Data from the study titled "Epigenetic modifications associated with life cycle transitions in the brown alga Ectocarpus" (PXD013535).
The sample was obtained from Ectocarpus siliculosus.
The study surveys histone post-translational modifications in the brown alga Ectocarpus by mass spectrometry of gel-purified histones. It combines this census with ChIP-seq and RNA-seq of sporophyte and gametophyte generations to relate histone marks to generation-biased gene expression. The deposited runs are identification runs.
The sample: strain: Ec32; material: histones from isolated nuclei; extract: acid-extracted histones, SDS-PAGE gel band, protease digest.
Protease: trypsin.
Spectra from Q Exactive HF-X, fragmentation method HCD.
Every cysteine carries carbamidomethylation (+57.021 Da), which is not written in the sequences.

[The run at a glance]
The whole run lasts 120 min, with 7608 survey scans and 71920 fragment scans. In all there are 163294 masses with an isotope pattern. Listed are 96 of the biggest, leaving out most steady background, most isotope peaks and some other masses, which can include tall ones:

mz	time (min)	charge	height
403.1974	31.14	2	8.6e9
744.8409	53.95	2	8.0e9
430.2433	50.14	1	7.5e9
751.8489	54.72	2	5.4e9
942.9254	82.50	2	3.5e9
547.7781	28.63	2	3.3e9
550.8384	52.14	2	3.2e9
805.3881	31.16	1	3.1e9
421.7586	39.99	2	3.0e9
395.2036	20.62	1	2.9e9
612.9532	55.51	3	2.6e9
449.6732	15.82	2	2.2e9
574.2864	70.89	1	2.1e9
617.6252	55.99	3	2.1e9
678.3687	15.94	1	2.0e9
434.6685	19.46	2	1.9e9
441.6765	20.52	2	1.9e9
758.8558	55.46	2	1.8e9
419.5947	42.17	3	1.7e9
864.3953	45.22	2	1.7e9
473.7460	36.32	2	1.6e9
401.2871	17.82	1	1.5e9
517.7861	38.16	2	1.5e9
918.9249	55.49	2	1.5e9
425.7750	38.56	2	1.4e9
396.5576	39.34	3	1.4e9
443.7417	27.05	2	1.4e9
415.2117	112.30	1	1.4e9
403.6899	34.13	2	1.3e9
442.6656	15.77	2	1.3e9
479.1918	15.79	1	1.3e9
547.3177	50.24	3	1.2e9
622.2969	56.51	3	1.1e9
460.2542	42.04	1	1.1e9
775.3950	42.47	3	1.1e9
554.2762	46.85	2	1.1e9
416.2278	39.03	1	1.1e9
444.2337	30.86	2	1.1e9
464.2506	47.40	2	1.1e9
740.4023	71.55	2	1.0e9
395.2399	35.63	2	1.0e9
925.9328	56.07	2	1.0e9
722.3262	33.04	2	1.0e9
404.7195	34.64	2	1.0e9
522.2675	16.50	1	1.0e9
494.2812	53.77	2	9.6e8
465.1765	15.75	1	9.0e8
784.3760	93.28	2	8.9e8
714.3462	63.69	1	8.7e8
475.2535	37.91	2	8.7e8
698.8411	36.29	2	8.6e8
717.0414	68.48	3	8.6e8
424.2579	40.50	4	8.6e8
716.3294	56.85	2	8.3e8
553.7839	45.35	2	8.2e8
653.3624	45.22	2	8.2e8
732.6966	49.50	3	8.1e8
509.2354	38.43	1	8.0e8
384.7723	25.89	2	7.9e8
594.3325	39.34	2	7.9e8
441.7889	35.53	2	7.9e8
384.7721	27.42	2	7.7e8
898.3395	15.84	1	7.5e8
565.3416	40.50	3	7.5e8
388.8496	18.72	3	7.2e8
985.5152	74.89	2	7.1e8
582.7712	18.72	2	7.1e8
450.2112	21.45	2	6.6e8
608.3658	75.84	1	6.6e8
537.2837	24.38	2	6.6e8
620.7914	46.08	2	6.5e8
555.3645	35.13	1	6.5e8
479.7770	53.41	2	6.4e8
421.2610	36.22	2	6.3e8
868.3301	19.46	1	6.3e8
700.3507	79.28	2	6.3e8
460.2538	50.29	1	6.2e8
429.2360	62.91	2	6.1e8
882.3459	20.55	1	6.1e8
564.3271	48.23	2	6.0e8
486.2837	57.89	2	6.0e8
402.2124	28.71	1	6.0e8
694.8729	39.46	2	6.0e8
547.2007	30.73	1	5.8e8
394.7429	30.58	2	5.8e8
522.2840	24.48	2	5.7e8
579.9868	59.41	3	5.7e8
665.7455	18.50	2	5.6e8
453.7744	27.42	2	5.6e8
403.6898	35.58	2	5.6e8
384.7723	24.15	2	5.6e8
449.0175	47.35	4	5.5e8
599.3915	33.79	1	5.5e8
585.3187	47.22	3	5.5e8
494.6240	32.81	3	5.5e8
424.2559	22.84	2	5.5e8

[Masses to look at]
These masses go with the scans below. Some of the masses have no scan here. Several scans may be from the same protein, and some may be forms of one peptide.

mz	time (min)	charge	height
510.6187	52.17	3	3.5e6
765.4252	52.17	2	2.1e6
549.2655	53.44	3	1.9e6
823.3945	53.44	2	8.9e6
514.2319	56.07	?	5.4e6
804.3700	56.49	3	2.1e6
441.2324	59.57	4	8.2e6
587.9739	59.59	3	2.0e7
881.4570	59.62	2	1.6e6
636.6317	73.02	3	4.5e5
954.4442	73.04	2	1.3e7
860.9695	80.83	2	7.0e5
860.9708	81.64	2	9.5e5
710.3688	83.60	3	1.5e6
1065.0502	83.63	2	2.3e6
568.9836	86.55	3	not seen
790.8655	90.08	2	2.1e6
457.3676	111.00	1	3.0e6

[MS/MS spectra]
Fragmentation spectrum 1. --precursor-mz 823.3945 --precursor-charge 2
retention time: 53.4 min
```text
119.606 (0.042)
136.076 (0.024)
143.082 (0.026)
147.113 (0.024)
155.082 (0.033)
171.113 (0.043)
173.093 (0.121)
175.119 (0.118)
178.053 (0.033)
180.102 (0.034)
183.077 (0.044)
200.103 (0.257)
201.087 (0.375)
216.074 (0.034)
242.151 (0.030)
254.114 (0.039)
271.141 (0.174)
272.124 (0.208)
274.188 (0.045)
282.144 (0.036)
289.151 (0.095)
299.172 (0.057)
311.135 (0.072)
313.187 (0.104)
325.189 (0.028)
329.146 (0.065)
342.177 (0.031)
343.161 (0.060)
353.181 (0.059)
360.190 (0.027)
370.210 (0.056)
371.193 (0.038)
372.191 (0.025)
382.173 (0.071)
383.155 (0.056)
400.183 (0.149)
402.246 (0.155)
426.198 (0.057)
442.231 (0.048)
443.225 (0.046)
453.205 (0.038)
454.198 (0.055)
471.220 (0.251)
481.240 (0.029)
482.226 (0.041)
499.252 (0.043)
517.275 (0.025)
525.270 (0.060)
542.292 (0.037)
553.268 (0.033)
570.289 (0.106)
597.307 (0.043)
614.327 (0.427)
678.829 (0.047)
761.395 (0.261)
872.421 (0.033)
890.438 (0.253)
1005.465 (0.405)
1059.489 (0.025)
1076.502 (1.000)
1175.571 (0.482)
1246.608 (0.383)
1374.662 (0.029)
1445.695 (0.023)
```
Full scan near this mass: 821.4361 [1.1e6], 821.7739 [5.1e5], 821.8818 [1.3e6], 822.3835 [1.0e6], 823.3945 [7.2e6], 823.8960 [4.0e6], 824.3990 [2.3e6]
Assigned peaks: [(175.119, "y1"), (274.188, "y2"), (402.246, "y3"), (517.275, "y4"), (614.327, "y5"), (761.395, "y6"), (890.438, "y7"), (1005.465, "y8"), (1076.502, "y9"), (1175.571, "y10"), (1246.608, "y11"), (1374.662, "y12"), (1445.695, "y13"), (201.087, "b2"), (272.124, "b3"), (400.183, "b4"), (471.220, "b5"), (570.289, "b6"), (872.421, "y7-H2O"), (678.829, "y12-H2O++"), (183.077, "b2-H2O"), (254.114, "b3-H2O"), (382.173, "b4-H2O"), (383.155, "b4-NH3"), (453.205, "b5-H2O"), (454.198, "b5-NH3"), (553.268, "b6-NH3"), (173.093, "a2"), (372.191, "a4"), (443.225, "a5"), (542.292, "a6"), (171.113, "int(AV)"), (200.103, "int(AQ)"), (242.151, "int(AVA)"), (271.141, "int(AQA)"), (299.172, "int(QAV)"), (311.135, "int(EAQ-H2O)"), (329.146, "int(EAQ)"), (343.161, "int(DQV)"), (370.210, "int(AQAV)")]
Proposed peptide: AEAQAVADEFPDQVR (almost certain)

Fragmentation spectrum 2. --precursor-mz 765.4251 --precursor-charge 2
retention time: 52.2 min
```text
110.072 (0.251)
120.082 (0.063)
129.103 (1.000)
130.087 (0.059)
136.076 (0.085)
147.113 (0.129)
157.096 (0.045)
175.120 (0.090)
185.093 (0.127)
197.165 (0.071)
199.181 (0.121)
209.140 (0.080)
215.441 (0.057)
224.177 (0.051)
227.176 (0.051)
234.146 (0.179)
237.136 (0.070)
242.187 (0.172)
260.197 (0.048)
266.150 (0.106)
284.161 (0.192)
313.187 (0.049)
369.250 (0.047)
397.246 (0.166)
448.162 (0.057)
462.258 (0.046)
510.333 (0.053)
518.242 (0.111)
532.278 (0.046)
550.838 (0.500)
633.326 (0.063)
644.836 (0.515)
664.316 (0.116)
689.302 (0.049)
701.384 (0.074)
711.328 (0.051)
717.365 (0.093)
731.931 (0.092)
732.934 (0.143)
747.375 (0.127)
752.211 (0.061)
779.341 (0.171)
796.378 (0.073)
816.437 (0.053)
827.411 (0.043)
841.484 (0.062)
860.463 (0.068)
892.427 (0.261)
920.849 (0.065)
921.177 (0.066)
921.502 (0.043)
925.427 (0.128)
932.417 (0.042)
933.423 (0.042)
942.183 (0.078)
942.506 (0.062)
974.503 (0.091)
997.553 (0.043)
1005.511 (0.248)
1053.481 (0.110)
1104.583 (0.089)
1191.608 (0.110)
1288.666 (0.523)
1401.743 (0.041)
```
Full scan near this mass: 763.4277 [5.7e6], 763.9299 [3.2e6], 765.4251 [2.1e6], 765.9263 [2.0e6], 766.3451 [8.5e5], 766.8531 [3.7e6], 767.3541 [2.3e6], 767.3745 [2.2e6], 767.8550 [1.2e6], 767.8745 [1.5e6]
Assigned peaks: [(147.113, "y1"), (234.146, "y2"), (462.258, "y4"), (664.316, "y6"), (779.341, "y7"), (892.427, "y8"), (1005.511, "y9"), (1104.583, "y10"), (1191.608, "y11"), (1288.666, "y12"), (644.836, "y12++"), (1401.743, "y13"), (701.384, "y13++"), (242.187, "b2"), (129.103, "y1-H2O"), (130.087, "y1-NH3"), (224.177, "b2-H2O"), (266.150, "int(PSV-H2O)"), (284.161, "int(PSV)"), (397.246, "int(LPSV)"), (510.333, "int(PSVLI)")]
Proposed peptide: KLPSVLIDSDEVSK (almost certain)

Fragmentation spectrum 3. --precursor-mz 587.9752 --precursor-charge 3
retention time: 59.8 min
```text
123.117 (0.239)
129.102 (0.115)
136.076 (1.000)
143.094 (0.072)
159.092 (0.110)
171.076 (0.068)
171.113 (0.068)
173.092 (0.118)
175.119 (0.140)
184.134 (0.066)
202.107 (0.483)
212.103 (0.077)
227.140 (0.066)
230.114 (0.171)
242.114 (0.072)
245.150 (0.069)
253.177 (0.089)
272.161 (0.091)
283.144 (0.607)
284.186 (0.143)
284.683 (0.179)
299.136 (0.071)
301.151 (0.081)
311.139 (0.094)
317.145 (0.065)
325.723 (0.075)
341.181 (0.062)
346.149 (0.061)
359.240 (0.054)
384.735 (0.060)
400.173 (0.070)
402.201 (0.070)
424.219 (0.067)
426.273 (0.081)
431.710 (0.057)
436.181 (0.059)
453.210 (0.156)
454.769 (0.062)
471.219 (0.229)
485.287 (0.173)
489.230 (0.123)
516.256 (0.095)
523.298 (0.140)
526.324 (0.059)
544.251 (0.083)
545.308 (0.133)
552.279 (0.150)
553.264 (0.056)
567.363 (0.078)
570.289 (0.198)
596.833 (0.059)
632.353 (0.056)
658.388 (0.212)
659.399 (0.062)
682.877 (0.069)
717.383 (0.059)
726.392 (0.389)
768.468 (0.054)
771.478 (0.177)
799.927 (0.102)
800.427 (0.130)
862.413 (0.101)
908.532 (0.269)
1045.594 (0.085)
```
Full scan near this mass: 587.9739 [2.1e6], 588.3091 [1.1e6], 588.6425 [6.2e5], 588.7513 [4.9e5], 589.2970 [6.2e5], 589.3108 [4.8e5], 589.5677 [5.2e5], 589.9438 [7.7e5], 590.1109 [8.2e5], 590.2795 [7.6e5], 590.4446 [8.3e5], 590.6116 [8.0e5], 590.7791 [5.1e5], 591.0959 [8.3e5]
Assigned peaks: [(175.119, "y1"), (359.240, "y3"), (545.308, "y5"), (658.388, "y6"), (771.478, "y7"), (908.532, "y8"), (454.769, "y8++"), (1045.594, "y9"), (523.298, "y9++"), (596.833, "y10++"), (632.353, "y11++"), (682.877, "y12++"), (726.392, "y13++"), (799.927, "y14++"), (311.139, "b2"), (717.383, "y13-H2O++"), (283.144, "a2"), (171.113, "int(LG)"), (173.092, "int(TA)"), (136.076, "imm Y"), (800.427, "y14++ M+1")]
Proposed peptide: YFSTAFHHILGEAIR (almost certain)

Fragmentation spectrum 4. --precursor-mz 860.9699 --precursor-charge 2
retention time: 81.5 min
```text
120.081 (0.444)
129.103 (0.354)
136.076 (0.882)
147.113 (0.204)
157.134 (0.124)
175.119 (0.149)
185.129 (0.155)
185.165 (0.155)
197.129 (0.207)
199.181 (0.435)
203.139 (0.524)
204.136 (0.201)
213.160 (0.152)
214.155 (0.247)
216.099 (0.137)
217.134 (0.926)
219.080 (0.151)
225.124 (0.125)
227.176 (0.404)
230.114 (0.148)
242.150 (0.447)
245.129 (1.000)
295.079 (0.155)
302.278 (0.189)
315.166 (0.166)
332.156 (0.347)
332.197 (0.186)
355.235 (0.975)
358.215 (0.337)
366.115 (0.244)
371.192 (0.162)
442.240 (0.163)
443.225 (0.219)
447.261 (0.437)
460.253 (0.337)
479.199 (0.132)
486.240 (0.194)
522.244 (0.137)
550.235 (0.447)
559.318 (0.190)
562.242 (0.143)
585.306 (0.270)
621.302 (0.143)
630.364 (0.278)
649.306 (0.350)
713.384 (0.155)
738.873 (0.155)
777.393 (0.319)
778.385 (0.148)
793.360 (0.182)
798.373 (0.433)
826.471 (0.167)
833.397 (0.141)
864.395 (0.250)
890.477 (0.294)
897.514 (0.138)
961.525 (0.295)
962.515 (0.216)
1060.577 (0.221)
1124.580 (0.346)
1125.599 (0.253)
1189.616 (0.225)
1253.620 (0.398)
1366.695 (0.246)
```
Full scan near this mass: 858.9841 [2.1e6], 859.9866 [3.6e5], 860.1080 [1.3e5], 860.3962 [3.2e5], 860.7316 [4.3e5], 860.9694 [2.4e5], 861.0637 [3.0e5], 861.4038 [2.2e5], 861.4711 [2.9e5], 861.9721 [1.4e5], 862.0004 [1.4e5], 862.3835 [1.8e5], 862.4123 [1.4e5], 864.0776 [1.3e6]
Assigned peaks: [(147.113, "y1"), (204.136, "y2"), (332.197, "y3"), (460.253, "y4"), (559.318, "y5"), (630.364, "y6"), (777.393, "y7"), (890.477, "y8"), (961.525, "y9"), (1124.580, "y10"), (1253.620, "y11"), (1366.695, "y12"), (227.176, "b2"), (355.235, "b3"), (129.103, "y1-H2O"), (315.166, "y3-NH3"), (442.240, "y4-H2O"), (443.225, "y4-NH3"), (897.514, "y9-CH4SO"), (1060.577, "y10-CH4SO"), (1189.616, "y11-CH4SO"), (738.873, "y13-H2O++"), (199.181, "a2"), (371.192, "int(QIE)"), (136.076, "imm Y")]
Proposed peptide: LLQIEYALM[Oxidation]AVQQGK (almost certain)

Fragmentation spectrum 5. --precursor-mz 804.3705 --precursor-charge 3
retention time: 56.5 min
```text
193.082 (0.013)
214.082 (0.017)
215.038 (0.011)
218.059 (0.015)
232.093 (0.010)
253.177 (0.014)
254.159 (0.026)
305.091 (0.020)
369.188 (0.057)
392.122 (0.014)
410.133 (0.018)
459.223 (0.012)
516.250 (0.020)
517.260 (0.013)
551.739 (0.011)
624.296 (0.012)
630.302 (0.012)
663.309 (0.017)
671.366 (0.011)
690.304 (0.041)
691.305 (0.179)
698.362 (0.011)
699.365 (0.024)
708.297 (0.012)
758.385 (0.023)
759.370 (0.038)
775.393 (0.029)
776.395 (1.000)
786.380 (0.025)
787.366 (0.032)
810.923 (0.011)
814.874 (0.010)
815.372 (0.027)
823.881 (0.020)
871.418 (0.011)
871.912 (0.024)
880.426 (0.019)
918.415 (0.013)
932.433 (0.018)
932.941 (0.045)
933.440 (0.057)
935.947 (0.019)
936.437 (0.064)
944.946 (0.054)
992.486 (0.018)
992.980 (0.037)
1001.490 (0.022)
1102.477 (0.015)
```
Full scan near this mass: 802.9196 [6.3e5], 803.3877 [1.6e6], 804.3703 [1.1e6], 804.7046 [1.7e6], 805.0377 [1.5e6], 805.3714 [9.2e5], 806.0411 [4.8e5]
Assigned peaks: [(193.082, "y2"), (410.133, "y4"), (823.881, "b14++"), (880.426, "b15++"), (944.946, "b16++"), (1001.490, "b17++"), (232.093, "y3-H2O"), (392.122, "y4-H2O"), (814.874, "b14-H2O++"), (815.372, "b14-NH3++"), (871.418, "b15-H2O++"), (871.912, "b15-NH3++"), (935.947, "b16-H2O++"), (936.437, "b16-NH3++"), (992.486, "b17-H2O++"), (992.980, "b17-NH3++")]
Proposed peptide: QCSKDSPNYDRPVVLELCGSS (highly likely)

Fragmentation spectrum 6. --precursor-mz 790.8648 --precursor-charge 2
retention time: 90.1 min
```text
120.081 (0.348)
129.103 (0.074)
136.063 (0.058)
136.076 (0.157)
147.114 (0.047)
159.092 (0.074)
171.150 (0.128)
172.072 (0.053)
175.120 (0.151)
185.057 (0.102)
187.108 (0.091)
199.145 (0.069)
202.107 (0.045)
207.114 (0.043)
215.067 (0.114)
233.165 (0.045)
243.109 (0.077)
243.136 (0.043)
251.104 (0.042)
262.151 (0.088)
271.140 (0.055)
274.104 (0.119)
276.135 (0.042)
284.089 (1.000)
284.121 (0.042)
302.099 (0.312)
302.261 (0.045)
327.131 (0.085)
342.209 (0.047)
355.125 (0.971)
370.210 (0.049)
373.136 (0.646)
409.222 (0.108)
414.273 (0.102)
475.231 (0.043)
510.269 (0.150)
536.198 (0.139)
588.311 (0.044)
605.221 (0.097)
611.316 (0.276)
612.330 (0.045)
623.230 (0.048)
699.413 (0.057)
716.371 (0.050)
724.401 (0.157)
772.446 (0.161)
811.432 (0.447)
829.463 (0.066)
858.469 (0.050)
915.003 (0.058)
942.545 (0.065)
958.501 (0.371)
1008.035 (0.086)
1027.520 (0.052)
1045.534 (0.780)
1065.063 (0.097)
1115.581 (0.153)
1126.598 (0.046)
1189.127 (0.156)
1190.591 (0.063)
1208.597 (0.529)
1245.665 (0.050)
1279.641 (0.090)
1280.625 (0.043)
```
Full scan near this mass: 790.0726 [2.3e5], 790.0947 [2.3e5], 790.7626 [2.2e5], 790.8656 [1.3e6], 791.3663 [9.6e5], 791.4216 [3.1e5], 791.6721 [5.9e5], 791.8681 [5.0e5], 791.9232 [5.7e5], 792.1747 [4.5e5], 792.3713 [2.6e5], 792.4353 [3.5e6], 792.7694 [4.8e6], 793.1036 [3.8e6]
Assigned peaks: [(175.120, "y1"), (262.151, "y2"), (409.222, "y3"), (510.269, "y4"), (611.316, "y5"), (724.401, "y6"), (811.432, "y7"), (958.501, "y8"), (1045.534, "y9"), (1208.597, "y10"), (1279.641, "y11"), (215.067, "b2"), (302.099, "b3"), (373.136, "b4"), (536.198, "b5"), (623.230, "b6"), (1027.520, "y9-H2O"), (1190.591, "y10-H2O"), (284.089, "b3-H2O"), (355.125, "b4-H2O"), (605.221, "b6-H2O"), (274.104, "a3"), (251.104, "int(YS)"), (120.081, "imm F"), (136.076, "imm Y")]
Proposed peptide: [Acetyl]-GDSAYSFSLTTFSR (almost certain)

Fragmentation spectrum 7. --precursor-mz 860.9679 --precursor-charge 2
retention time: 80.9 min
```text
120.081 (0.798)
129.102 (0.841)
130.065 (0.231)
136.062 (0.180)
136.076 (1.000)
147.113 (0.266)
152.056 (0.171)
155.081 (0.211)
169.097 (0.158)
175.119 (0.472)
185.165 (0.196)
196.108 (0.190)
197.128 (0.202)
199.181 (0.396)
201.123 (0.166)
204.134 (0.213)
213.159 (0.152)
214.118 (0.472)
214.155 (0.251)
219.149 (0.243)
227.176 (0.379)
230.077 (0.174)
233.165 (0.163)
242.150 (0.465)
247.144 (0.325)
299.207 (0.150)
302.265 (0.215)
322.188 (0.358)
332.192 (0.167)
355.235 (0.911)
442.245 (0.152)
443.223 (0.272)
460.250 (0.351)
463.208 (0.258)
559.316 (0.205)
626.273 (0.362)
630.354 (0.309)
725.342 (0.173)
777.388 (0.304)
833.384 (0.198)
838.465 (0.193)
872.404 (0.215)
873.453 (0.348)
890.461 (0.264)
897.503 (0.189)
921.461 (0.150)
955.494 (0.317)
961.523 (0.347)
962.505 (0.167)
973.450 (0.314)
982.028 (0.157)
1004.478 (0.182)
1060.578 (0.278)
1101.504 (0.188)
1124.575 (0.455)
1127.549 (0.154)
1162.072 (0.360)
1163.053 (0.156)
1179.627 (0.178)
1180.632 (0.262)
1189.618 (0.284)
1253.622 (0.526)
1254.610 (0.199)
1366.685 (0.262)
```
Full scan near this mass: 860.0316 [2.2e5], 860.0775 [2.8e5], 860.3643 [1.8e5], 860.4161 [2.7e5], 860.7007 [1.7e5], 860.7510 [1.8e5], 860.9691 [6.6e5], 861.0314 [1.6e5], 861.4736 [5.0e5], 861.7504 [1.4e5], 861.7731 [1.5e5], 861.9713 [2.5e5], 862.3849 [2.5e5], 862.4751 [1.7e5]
Same precursor as scan 4. The peaks in common include scan 4's y5, y6, y7, y8, y9, y10, y11 and y12.
Assigned peaks: [(147.113, "y1"), (204.134, "y2"), (332.192, "y3"), (460.250, "y4"), (559.316, "y5"), (630.354, "y6"), (777.388, "y7"), (890.461, "y8"), (961.523, "y9"), (1124.575, "y10"), (1253.622, "y11"), (1366.685, "y12"), (227.176, "b2"), (355.235, "b3"), (129.102, "y1-H2O"), (443.223, "y4-NH3"), (873.453, "y8-NH3"), (1060.578, "y10-CH4SO"), (1189.618, "y11-CH4SO"), (199.181, "a2"), (136.076, "imm Y")]
Proposed peptide: LLQIEYALM[Oxidation]AVQQGK (almost certain)

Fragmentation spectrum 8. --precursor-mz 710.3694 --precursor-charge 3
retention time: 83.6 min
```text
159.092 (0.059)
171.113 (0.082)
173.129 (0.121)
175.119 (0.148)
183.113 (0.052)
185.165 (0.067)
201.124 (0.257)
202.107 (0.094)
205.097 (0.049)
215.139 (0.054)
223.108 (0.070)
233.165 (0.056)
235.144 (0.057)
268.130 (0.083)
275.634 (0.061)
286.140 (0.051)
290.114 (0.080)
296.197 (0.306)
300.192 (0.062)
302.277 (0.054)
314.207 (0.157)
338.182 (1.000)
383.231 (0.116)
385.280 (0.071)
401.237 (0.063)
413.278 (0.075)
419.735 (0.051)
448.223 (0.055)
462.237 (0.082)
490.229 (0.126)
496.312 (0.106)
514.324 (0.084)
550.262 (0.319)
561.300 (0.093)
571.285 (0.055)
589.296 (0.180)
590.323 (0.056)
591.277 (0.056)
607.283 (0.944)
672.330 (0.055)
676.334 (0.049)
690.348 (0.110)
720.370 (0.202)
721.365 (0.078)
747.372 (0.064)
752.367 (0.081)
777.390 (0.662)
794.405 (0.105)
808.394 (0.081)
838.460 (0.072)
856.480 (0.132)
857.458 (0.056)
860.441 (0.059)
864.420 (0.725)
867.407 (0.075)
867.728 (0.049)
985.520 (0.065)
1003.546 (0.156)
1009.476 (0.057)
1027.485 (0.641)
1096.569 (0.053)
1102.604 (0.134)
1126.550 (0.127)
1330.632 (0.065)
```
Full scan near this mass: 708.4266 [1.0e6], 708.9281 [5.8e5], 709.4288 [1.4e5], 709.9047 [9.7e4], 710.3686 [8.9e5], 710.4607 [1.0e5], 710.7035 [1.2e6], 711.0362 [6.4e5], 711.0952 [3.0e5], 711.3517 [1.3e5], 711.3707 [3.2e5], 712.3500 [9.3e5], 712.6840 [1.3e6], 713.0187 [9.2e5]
Assigned peaks: [(175.119, "y1"), (338.182, "y2"), (550.262, "y4"), (275.634, "y4++"), (607.283, "y5"), (720.370, "y6"), (777.390, "y7"), (864.420, "y8"), (1027.485, "y9"), (1126.550, "y10"), (1330.632, "y12"), (808.394, "y15++"), (201.124, "b2"), (314.207, "b3"), (413.278, "b4"), (514.324, "b5"), (856.480, "b9"), (1003.546, "b10"), (1102.604, "b11"), (1009.476, "y9-H2O"), (183.113, "b2-H2O"), (296.197, "b3-H2O"), (496.312, "b5-H2O"), (838.460, "b9-H2O"), (173.129, "a2"), (385.280, "a4"), (171.113, "int(GL)"), (205.097, "int(GF)"), (268.130, "int(TPS-H2O)"), (286.140, "int(TPS)"), (300.192, "int(SLV)"), (401.237, "int(SLVT)"), (490.229, "int(PSTGF)"), (589.296, "int(PSTGFV)")]
Proposed peptide: ISLVTPSTGFVYSGLGPDYR (almost certain)

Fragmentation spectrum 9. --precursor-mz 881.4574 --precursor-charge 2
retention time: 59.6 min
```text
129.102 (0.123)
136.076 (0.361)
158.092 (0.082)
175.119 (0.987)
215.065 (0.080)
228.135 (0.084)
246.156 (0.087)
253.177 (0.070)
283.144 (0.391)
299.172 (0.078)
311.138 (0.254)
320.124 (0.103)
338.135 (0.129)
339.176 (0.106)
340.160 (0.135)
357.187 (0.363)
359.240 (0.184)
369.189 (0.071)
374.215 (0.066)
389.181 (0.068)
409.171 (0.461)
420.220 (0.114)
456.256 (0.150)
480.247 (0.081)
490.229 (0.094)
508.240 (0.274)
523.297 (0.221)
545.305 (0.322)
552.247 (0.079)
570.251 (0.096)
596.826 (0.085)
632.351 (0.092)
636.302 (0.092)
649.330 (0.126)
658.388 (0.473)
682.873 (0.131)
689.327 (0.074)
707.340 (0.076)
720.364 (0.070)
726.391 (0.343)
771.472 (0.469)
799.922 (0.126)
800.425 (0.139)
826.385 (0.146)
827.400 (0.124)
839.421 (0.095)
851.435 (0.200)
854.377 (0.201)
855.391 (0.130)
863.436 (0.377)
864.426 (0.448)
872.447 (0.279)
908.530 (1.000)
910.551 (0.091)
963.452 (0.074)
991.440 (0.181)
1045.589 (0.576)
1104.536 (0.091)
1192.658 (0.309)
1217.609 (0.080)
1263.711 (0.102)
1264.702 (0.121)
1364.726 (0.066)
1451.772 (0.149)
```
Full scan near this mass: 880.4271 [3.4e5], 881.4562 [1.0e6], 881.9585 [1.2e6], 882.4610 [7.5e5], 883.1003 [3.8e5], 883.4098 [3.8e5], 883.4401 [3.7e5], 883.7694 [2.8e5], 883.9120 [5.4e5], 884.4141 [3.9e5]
Same neutral mass as scan 3, in a different charge state and at about the same time. Recurring here: that scan's y7, y8, y9, y9++, y11++, y12++, y13++ and y14++.
Assigned peaks: [(175.119, "y1"), (359.240, "y3"), (545.305, "y5"), (658.388, "y6"), (771.472, "y7"), (908.530, "y8"), (1045.589, "y9"), (523.297, "y9++"), (1192.658, "y10"), (632.351, "y11++"), (682.873, "y12++"), (1451.772, "y13"), (726.391, "y13++"), (799.922, "y14++"), (311.138, "b2"), (570.251, "b5"), (854.377, "b7"), (991.440, "b8"), (1217.609, "b10"), (158.092, "y1-NH3"), (552.247, "b5-H2O"), (283.144, "a2"), (826.385, "a7"), (963.452, "a8"), (872.447, "parent-H2O++"), (136.076, "imm Y"), (800.425, "y14++ M+1")]
Proposed peptide: YFSTAFHHILGEAIR (almost certain)

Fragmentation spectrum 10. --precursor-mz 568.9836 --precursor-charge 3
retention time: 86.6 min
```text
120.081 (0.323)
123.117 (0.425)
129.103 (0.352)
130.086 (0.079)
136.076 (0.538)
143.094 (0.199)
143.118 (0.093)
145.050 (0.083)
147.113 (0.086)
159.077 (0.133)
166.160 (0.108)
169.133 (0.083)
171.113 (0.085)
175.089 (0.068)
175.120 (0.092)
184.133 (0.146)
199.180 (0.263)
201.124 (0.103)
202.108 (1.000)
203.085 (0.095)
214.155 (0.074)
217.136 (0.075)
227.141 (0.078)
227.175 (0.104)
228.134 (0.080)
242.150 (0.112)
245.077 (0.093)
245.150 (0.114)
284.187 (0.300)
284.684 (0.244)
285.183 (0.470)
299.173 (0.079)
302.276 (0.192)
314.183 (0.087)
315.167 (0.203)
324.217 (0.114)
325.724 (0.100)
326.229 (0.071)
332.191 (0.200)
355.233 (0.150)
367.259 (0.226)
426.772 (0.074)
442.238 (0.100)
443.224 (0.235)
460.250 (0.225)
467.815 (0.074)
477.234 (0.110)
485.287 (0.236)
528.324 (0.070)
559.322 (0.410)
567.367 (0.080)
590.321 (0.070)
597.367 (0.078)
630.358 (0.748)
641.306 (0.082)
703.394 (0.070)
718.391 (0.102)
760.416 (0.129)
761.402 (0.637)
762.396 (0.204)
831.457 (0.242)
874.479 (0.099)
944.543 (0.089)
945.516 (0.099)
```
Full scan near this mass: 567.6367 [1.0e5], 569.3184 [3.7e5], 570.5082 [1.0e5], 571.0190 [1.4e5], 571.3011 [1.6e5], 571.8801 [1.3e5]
Compared with scan 7, the neutral mass is about 15.99 Da lighter. Recurring here: that scan's b2, b3, y1, y3, y4, y5 and y6. Shifted by that mass: that scan's y7 to 761.402, y8 to 874.479, y9 to 945.516.
Assigned peaks: [(147.113, "y1"), (332.191, "y3"), (460.250, "y4"), (559.322, "y5"), (630.358, "y6"), (761.402, "y7"), (874.479, "y8"), (945.516, "y9"), (227.175, "b2"), (355.233, "b3"), (597.367, "b5"), (760.416, "b6"), (831.457, "b7"), (944.543, "b8"), (129.103, "y1-H2O"), (130.086, "y1-NH3"), (314.183, "y3-H2O"), (315.167, "y3-NH3"), (442.238, "y4-H2O"), (443.224, "y4-NH3"), (199.180, "a2"), (299.173, "int(AVQ)"), (477.234, "int(IEYA)"), (136.076, "imm Y")]
Proposed peptide: LLQIEYALMAVQQGK (almost certain)

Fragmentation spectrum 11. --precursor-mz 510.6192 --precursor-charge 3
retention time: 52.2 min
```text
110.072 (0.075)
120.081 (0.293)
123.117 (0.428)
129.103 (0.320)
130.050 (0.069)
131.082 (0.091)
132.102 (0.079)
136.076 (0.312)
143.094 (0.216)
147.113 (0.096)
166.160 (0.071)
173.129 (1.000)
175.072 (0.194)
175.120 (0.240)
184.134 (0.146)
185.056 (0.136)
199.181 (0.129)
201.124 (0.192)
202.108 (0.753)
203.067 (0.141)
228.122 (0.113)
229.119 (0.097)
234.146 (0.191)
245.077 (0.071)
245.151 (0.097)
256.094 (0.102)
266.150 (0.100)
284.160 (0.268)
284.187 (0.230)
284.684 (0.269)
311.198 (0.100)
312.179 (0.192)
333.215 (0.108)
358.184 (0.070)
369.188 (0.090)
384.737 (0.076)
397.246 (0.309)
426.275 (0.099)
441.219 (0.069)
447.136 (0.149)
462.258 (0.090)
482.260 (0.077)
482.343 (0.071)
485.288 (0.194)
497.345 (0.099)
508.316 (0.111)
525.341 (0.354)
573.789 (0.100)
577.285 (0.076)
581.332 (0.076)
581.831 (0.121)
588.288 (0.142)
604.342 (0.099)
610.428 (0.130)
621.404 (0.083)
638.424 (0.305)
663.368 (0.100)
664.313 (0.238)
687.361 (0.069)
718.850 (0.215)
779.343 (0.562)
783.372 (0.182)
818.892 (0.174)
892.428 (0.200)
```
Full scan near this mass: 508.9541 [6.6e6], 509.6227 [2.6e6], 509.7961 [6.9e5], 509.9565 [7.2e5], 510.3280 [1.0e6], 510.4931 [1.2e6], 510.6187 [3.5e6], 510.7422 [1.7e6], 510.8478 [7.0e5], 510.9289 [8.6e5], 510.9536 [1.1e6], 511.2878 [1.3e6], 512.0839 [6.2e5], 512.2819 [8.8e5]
The same neutral mass as scan 2, at another charge and at about the same time. Shared peaks include scan 2's y1, y2, y4, y6, y7 and y8.
Assigned peaks: [(147.113, "y1"), (234.146, "y2"), (333.215, "y3"), (462.258, "y4"), (577.285, "y5"), (664.313, "y6"), (779.343, "y7"), (892.428, "y8"), (426.275, "b4"), (525.341, "b5"), (638.424, "b6"), (129.103, "y1-H2O"), (508.316, "b5-NH3"), (621.404, "b6-NH3"), (497.345, "a5"), (610.428, "a6"), (266.150, "int(PSV-H2O)"), (284.160, "int(PSV)"), (397.246, "int(LPSV)"), (447.136, "int(DSDE)")]
Proposed peptide: KLPSVLIDSDEVSK (almost certain)

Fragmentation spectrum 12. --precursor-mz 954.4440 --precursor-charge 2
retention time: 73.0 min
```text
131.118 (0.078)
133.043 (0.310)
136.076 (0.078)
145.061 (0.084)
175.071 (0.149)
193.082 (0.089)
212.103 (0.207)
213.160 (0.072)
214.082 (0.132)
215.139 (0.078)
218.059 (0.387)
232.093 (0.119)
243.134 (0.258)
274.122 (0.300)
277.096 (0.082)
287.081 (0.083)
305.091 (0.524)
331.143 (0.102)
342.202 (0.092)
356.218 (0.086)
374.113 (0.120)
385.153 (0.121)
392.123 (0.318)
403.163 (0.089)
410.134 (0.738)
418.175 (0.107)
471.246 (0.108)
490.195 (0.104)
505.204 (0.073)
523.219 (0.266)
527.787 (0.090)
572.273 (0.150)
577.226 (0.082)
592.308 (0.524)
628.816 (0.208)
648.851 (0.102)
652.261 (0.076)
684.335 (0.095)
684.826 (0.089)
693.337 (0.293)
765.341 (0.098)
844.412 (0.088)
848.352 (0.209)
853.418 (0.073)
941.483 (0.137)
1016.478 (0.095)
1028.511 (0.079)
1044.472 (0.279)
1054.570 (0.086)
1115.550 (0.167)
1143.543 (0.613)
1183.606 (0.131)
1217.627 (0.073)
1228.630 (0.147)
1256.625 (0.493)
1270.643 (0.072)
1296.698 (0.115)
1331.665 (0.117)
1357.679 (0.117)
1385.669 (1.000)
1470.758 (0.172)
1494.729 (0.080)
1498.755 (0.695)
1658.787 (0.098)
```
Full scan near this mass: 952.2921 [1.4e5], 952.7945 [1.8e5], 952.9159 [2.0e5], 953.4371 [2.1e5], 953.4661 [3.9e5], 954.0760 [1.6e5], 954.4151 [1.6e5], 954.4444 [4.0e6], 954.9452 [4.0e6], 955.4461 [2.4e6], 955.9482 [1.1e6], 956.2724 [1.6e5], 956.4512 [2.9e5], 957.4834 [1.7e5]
Relative to scan 5, this peptide measures about 503.22 Da lighter. Shared peaks include that scan's y2 and y4. Moved by the same mass, divided by the ion's charge: scan 5's b14++ to 572.273 (b10++ here), b15++ to 628.816 (b11++ here), b16++ to 693.337 (b12++ here).
Assigned peaks: [(193.082, "y2"), (410.134, "y4"), (523.219, "y5"), (652.261, "y6"), (765.341, "y7"), (1331.665, "y12"), (1494.729, "y13"), (853.418, "y15++"), (577.226, "b5"), (848.352, "b7"), (1044.472, "b9"), (1143.543, "b10"), (572.273, "b10++"), (1256.625, "b11"), (628.816, "b11++"), (1385.669, "b12"), (693.337, "b12++"), (1498.755, "b13"), (1658.787, "b14"), (232.093, "y3-H2O"), (392.123, "y4-H2O"), (505.204, "y5-H2O"), (844.412, "y15-H2O++"), (684.335, "b12-H2O++"), (684.826, "b12-NH3++"), (175.071, "a2"), (1016.478, "a9"), (1115.550, "a10"), (1228.630, "a11"), (1357.679, "a12"), (1470.758, "a13"), (145.061, "int(GS)"), (212.103, "int(PN)"), (213.160, "int(VL)"), (215.139, "int(LE-CO)"), (218.059, "int(CG)"), (243.134, "int(LE)"), (274.122, "int(LC)"), (287.081, "int(CGS-H2O)"), (305.091, "int(CGS)"), (331.143, "int(LCG)"), (342.202, "int(VLE)"), (356.218, "int(LEL)"), (385.153, "int(ELC-H2O)"), (403.163, "int(ELC)"), (418.175, "int(LCGS)"), (490.195, "int(PNYD)"), (133.043, "imm C(cam)"), (136.076, "imm Y")]
Proposed peptide: DSPNYDRPVVLELCGSS (almost certain)

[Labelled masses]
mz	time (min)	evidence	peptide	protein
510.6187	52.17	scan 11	KLPSVLIDSDEVSK	Proteasome alpha-type subunits domain-containing protein (D7FZD1)
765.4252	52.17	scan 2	KLPSVLIDSDEVSK	Proteasome alpha-type subunits domain-containing protein (D7FZD1)
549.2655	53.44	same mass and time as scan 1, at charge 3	AEAQAVADEFPDQVR	Uncharacterized protein (D8LCE7)
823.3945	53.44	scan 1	AEAQAVADEFPDQVR	Uncharacterized protein (D8LCE7)
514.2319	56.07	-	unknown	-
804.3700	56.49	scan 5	QCSKDSPNYDRPVVLELCGSS	Uncharacterized protein (D8LCE7)
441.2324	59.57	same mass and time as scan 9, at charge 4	YFSTAFHHILGEAIR	Uncharacterized protein (D8LCE7)
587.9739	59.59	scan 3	YFSTAFHHILGEAIR	Uncharacterized protein (D8LCE7)
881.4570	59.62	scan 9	YFSTAFHHILGEAIR	Uncharacterized protein (D8LCE7)
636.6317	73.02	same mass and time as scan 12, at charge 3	DSPNYDRPVVLELCGSS	Uncharacterized protein (D8LCE7)
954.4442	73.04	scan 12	DSPNYDRPVVLELCGSS	Uncharacterized protein (D8LCE7)
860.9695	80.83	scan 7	LLQIEYALM[Oxidation]AVQQGK	Proteasome alpha-type subunits domain-containing protein (D7FZD1)
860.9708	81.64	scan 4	LLQIEYALM[Oxidation]AVQQGK	Proteasome alpha-type subunits domain-containing protein (D7FZD1)
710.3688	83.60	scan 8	ISLVTPSTGFVYSGLGPDYR	Proteasome alpha-type subunits domain-containing protein (D7FZD1)
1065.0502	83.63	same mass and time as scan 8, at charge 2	ISLVTPSTGFVYSGLGPDYR	Proteasome alpha-type subunits domain-containing protein (D7FZD1)
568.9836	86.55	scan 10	LLQIEYALMAVQQGK	Proteasome alpha-type subunits domain-containing protein (D7FZD1)
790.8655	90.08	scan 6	[Acetyl]-GDSAYSFSLTTFSR	Proteasome alpha-type subunits domain-containing protein (D7FZD1)
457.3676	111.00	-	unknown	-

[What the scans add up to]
- Scans 1, 3, 5, 9 and 12: 4 peptides of Uncharacterized protein (Esi_0103_0021, D8LCE7). These scans cover residues 281-295 and 394-429 of its 430 residues.
- Scans 2, 4, 6, 7, 8, 10 and 11: 4 peptides of Proteasome alpha-type subunits domain-containing protein (Esi_0363_0007, D7FZD1). These scans cover residues 2-15, 19-33 and 51-84 of its 229 residues.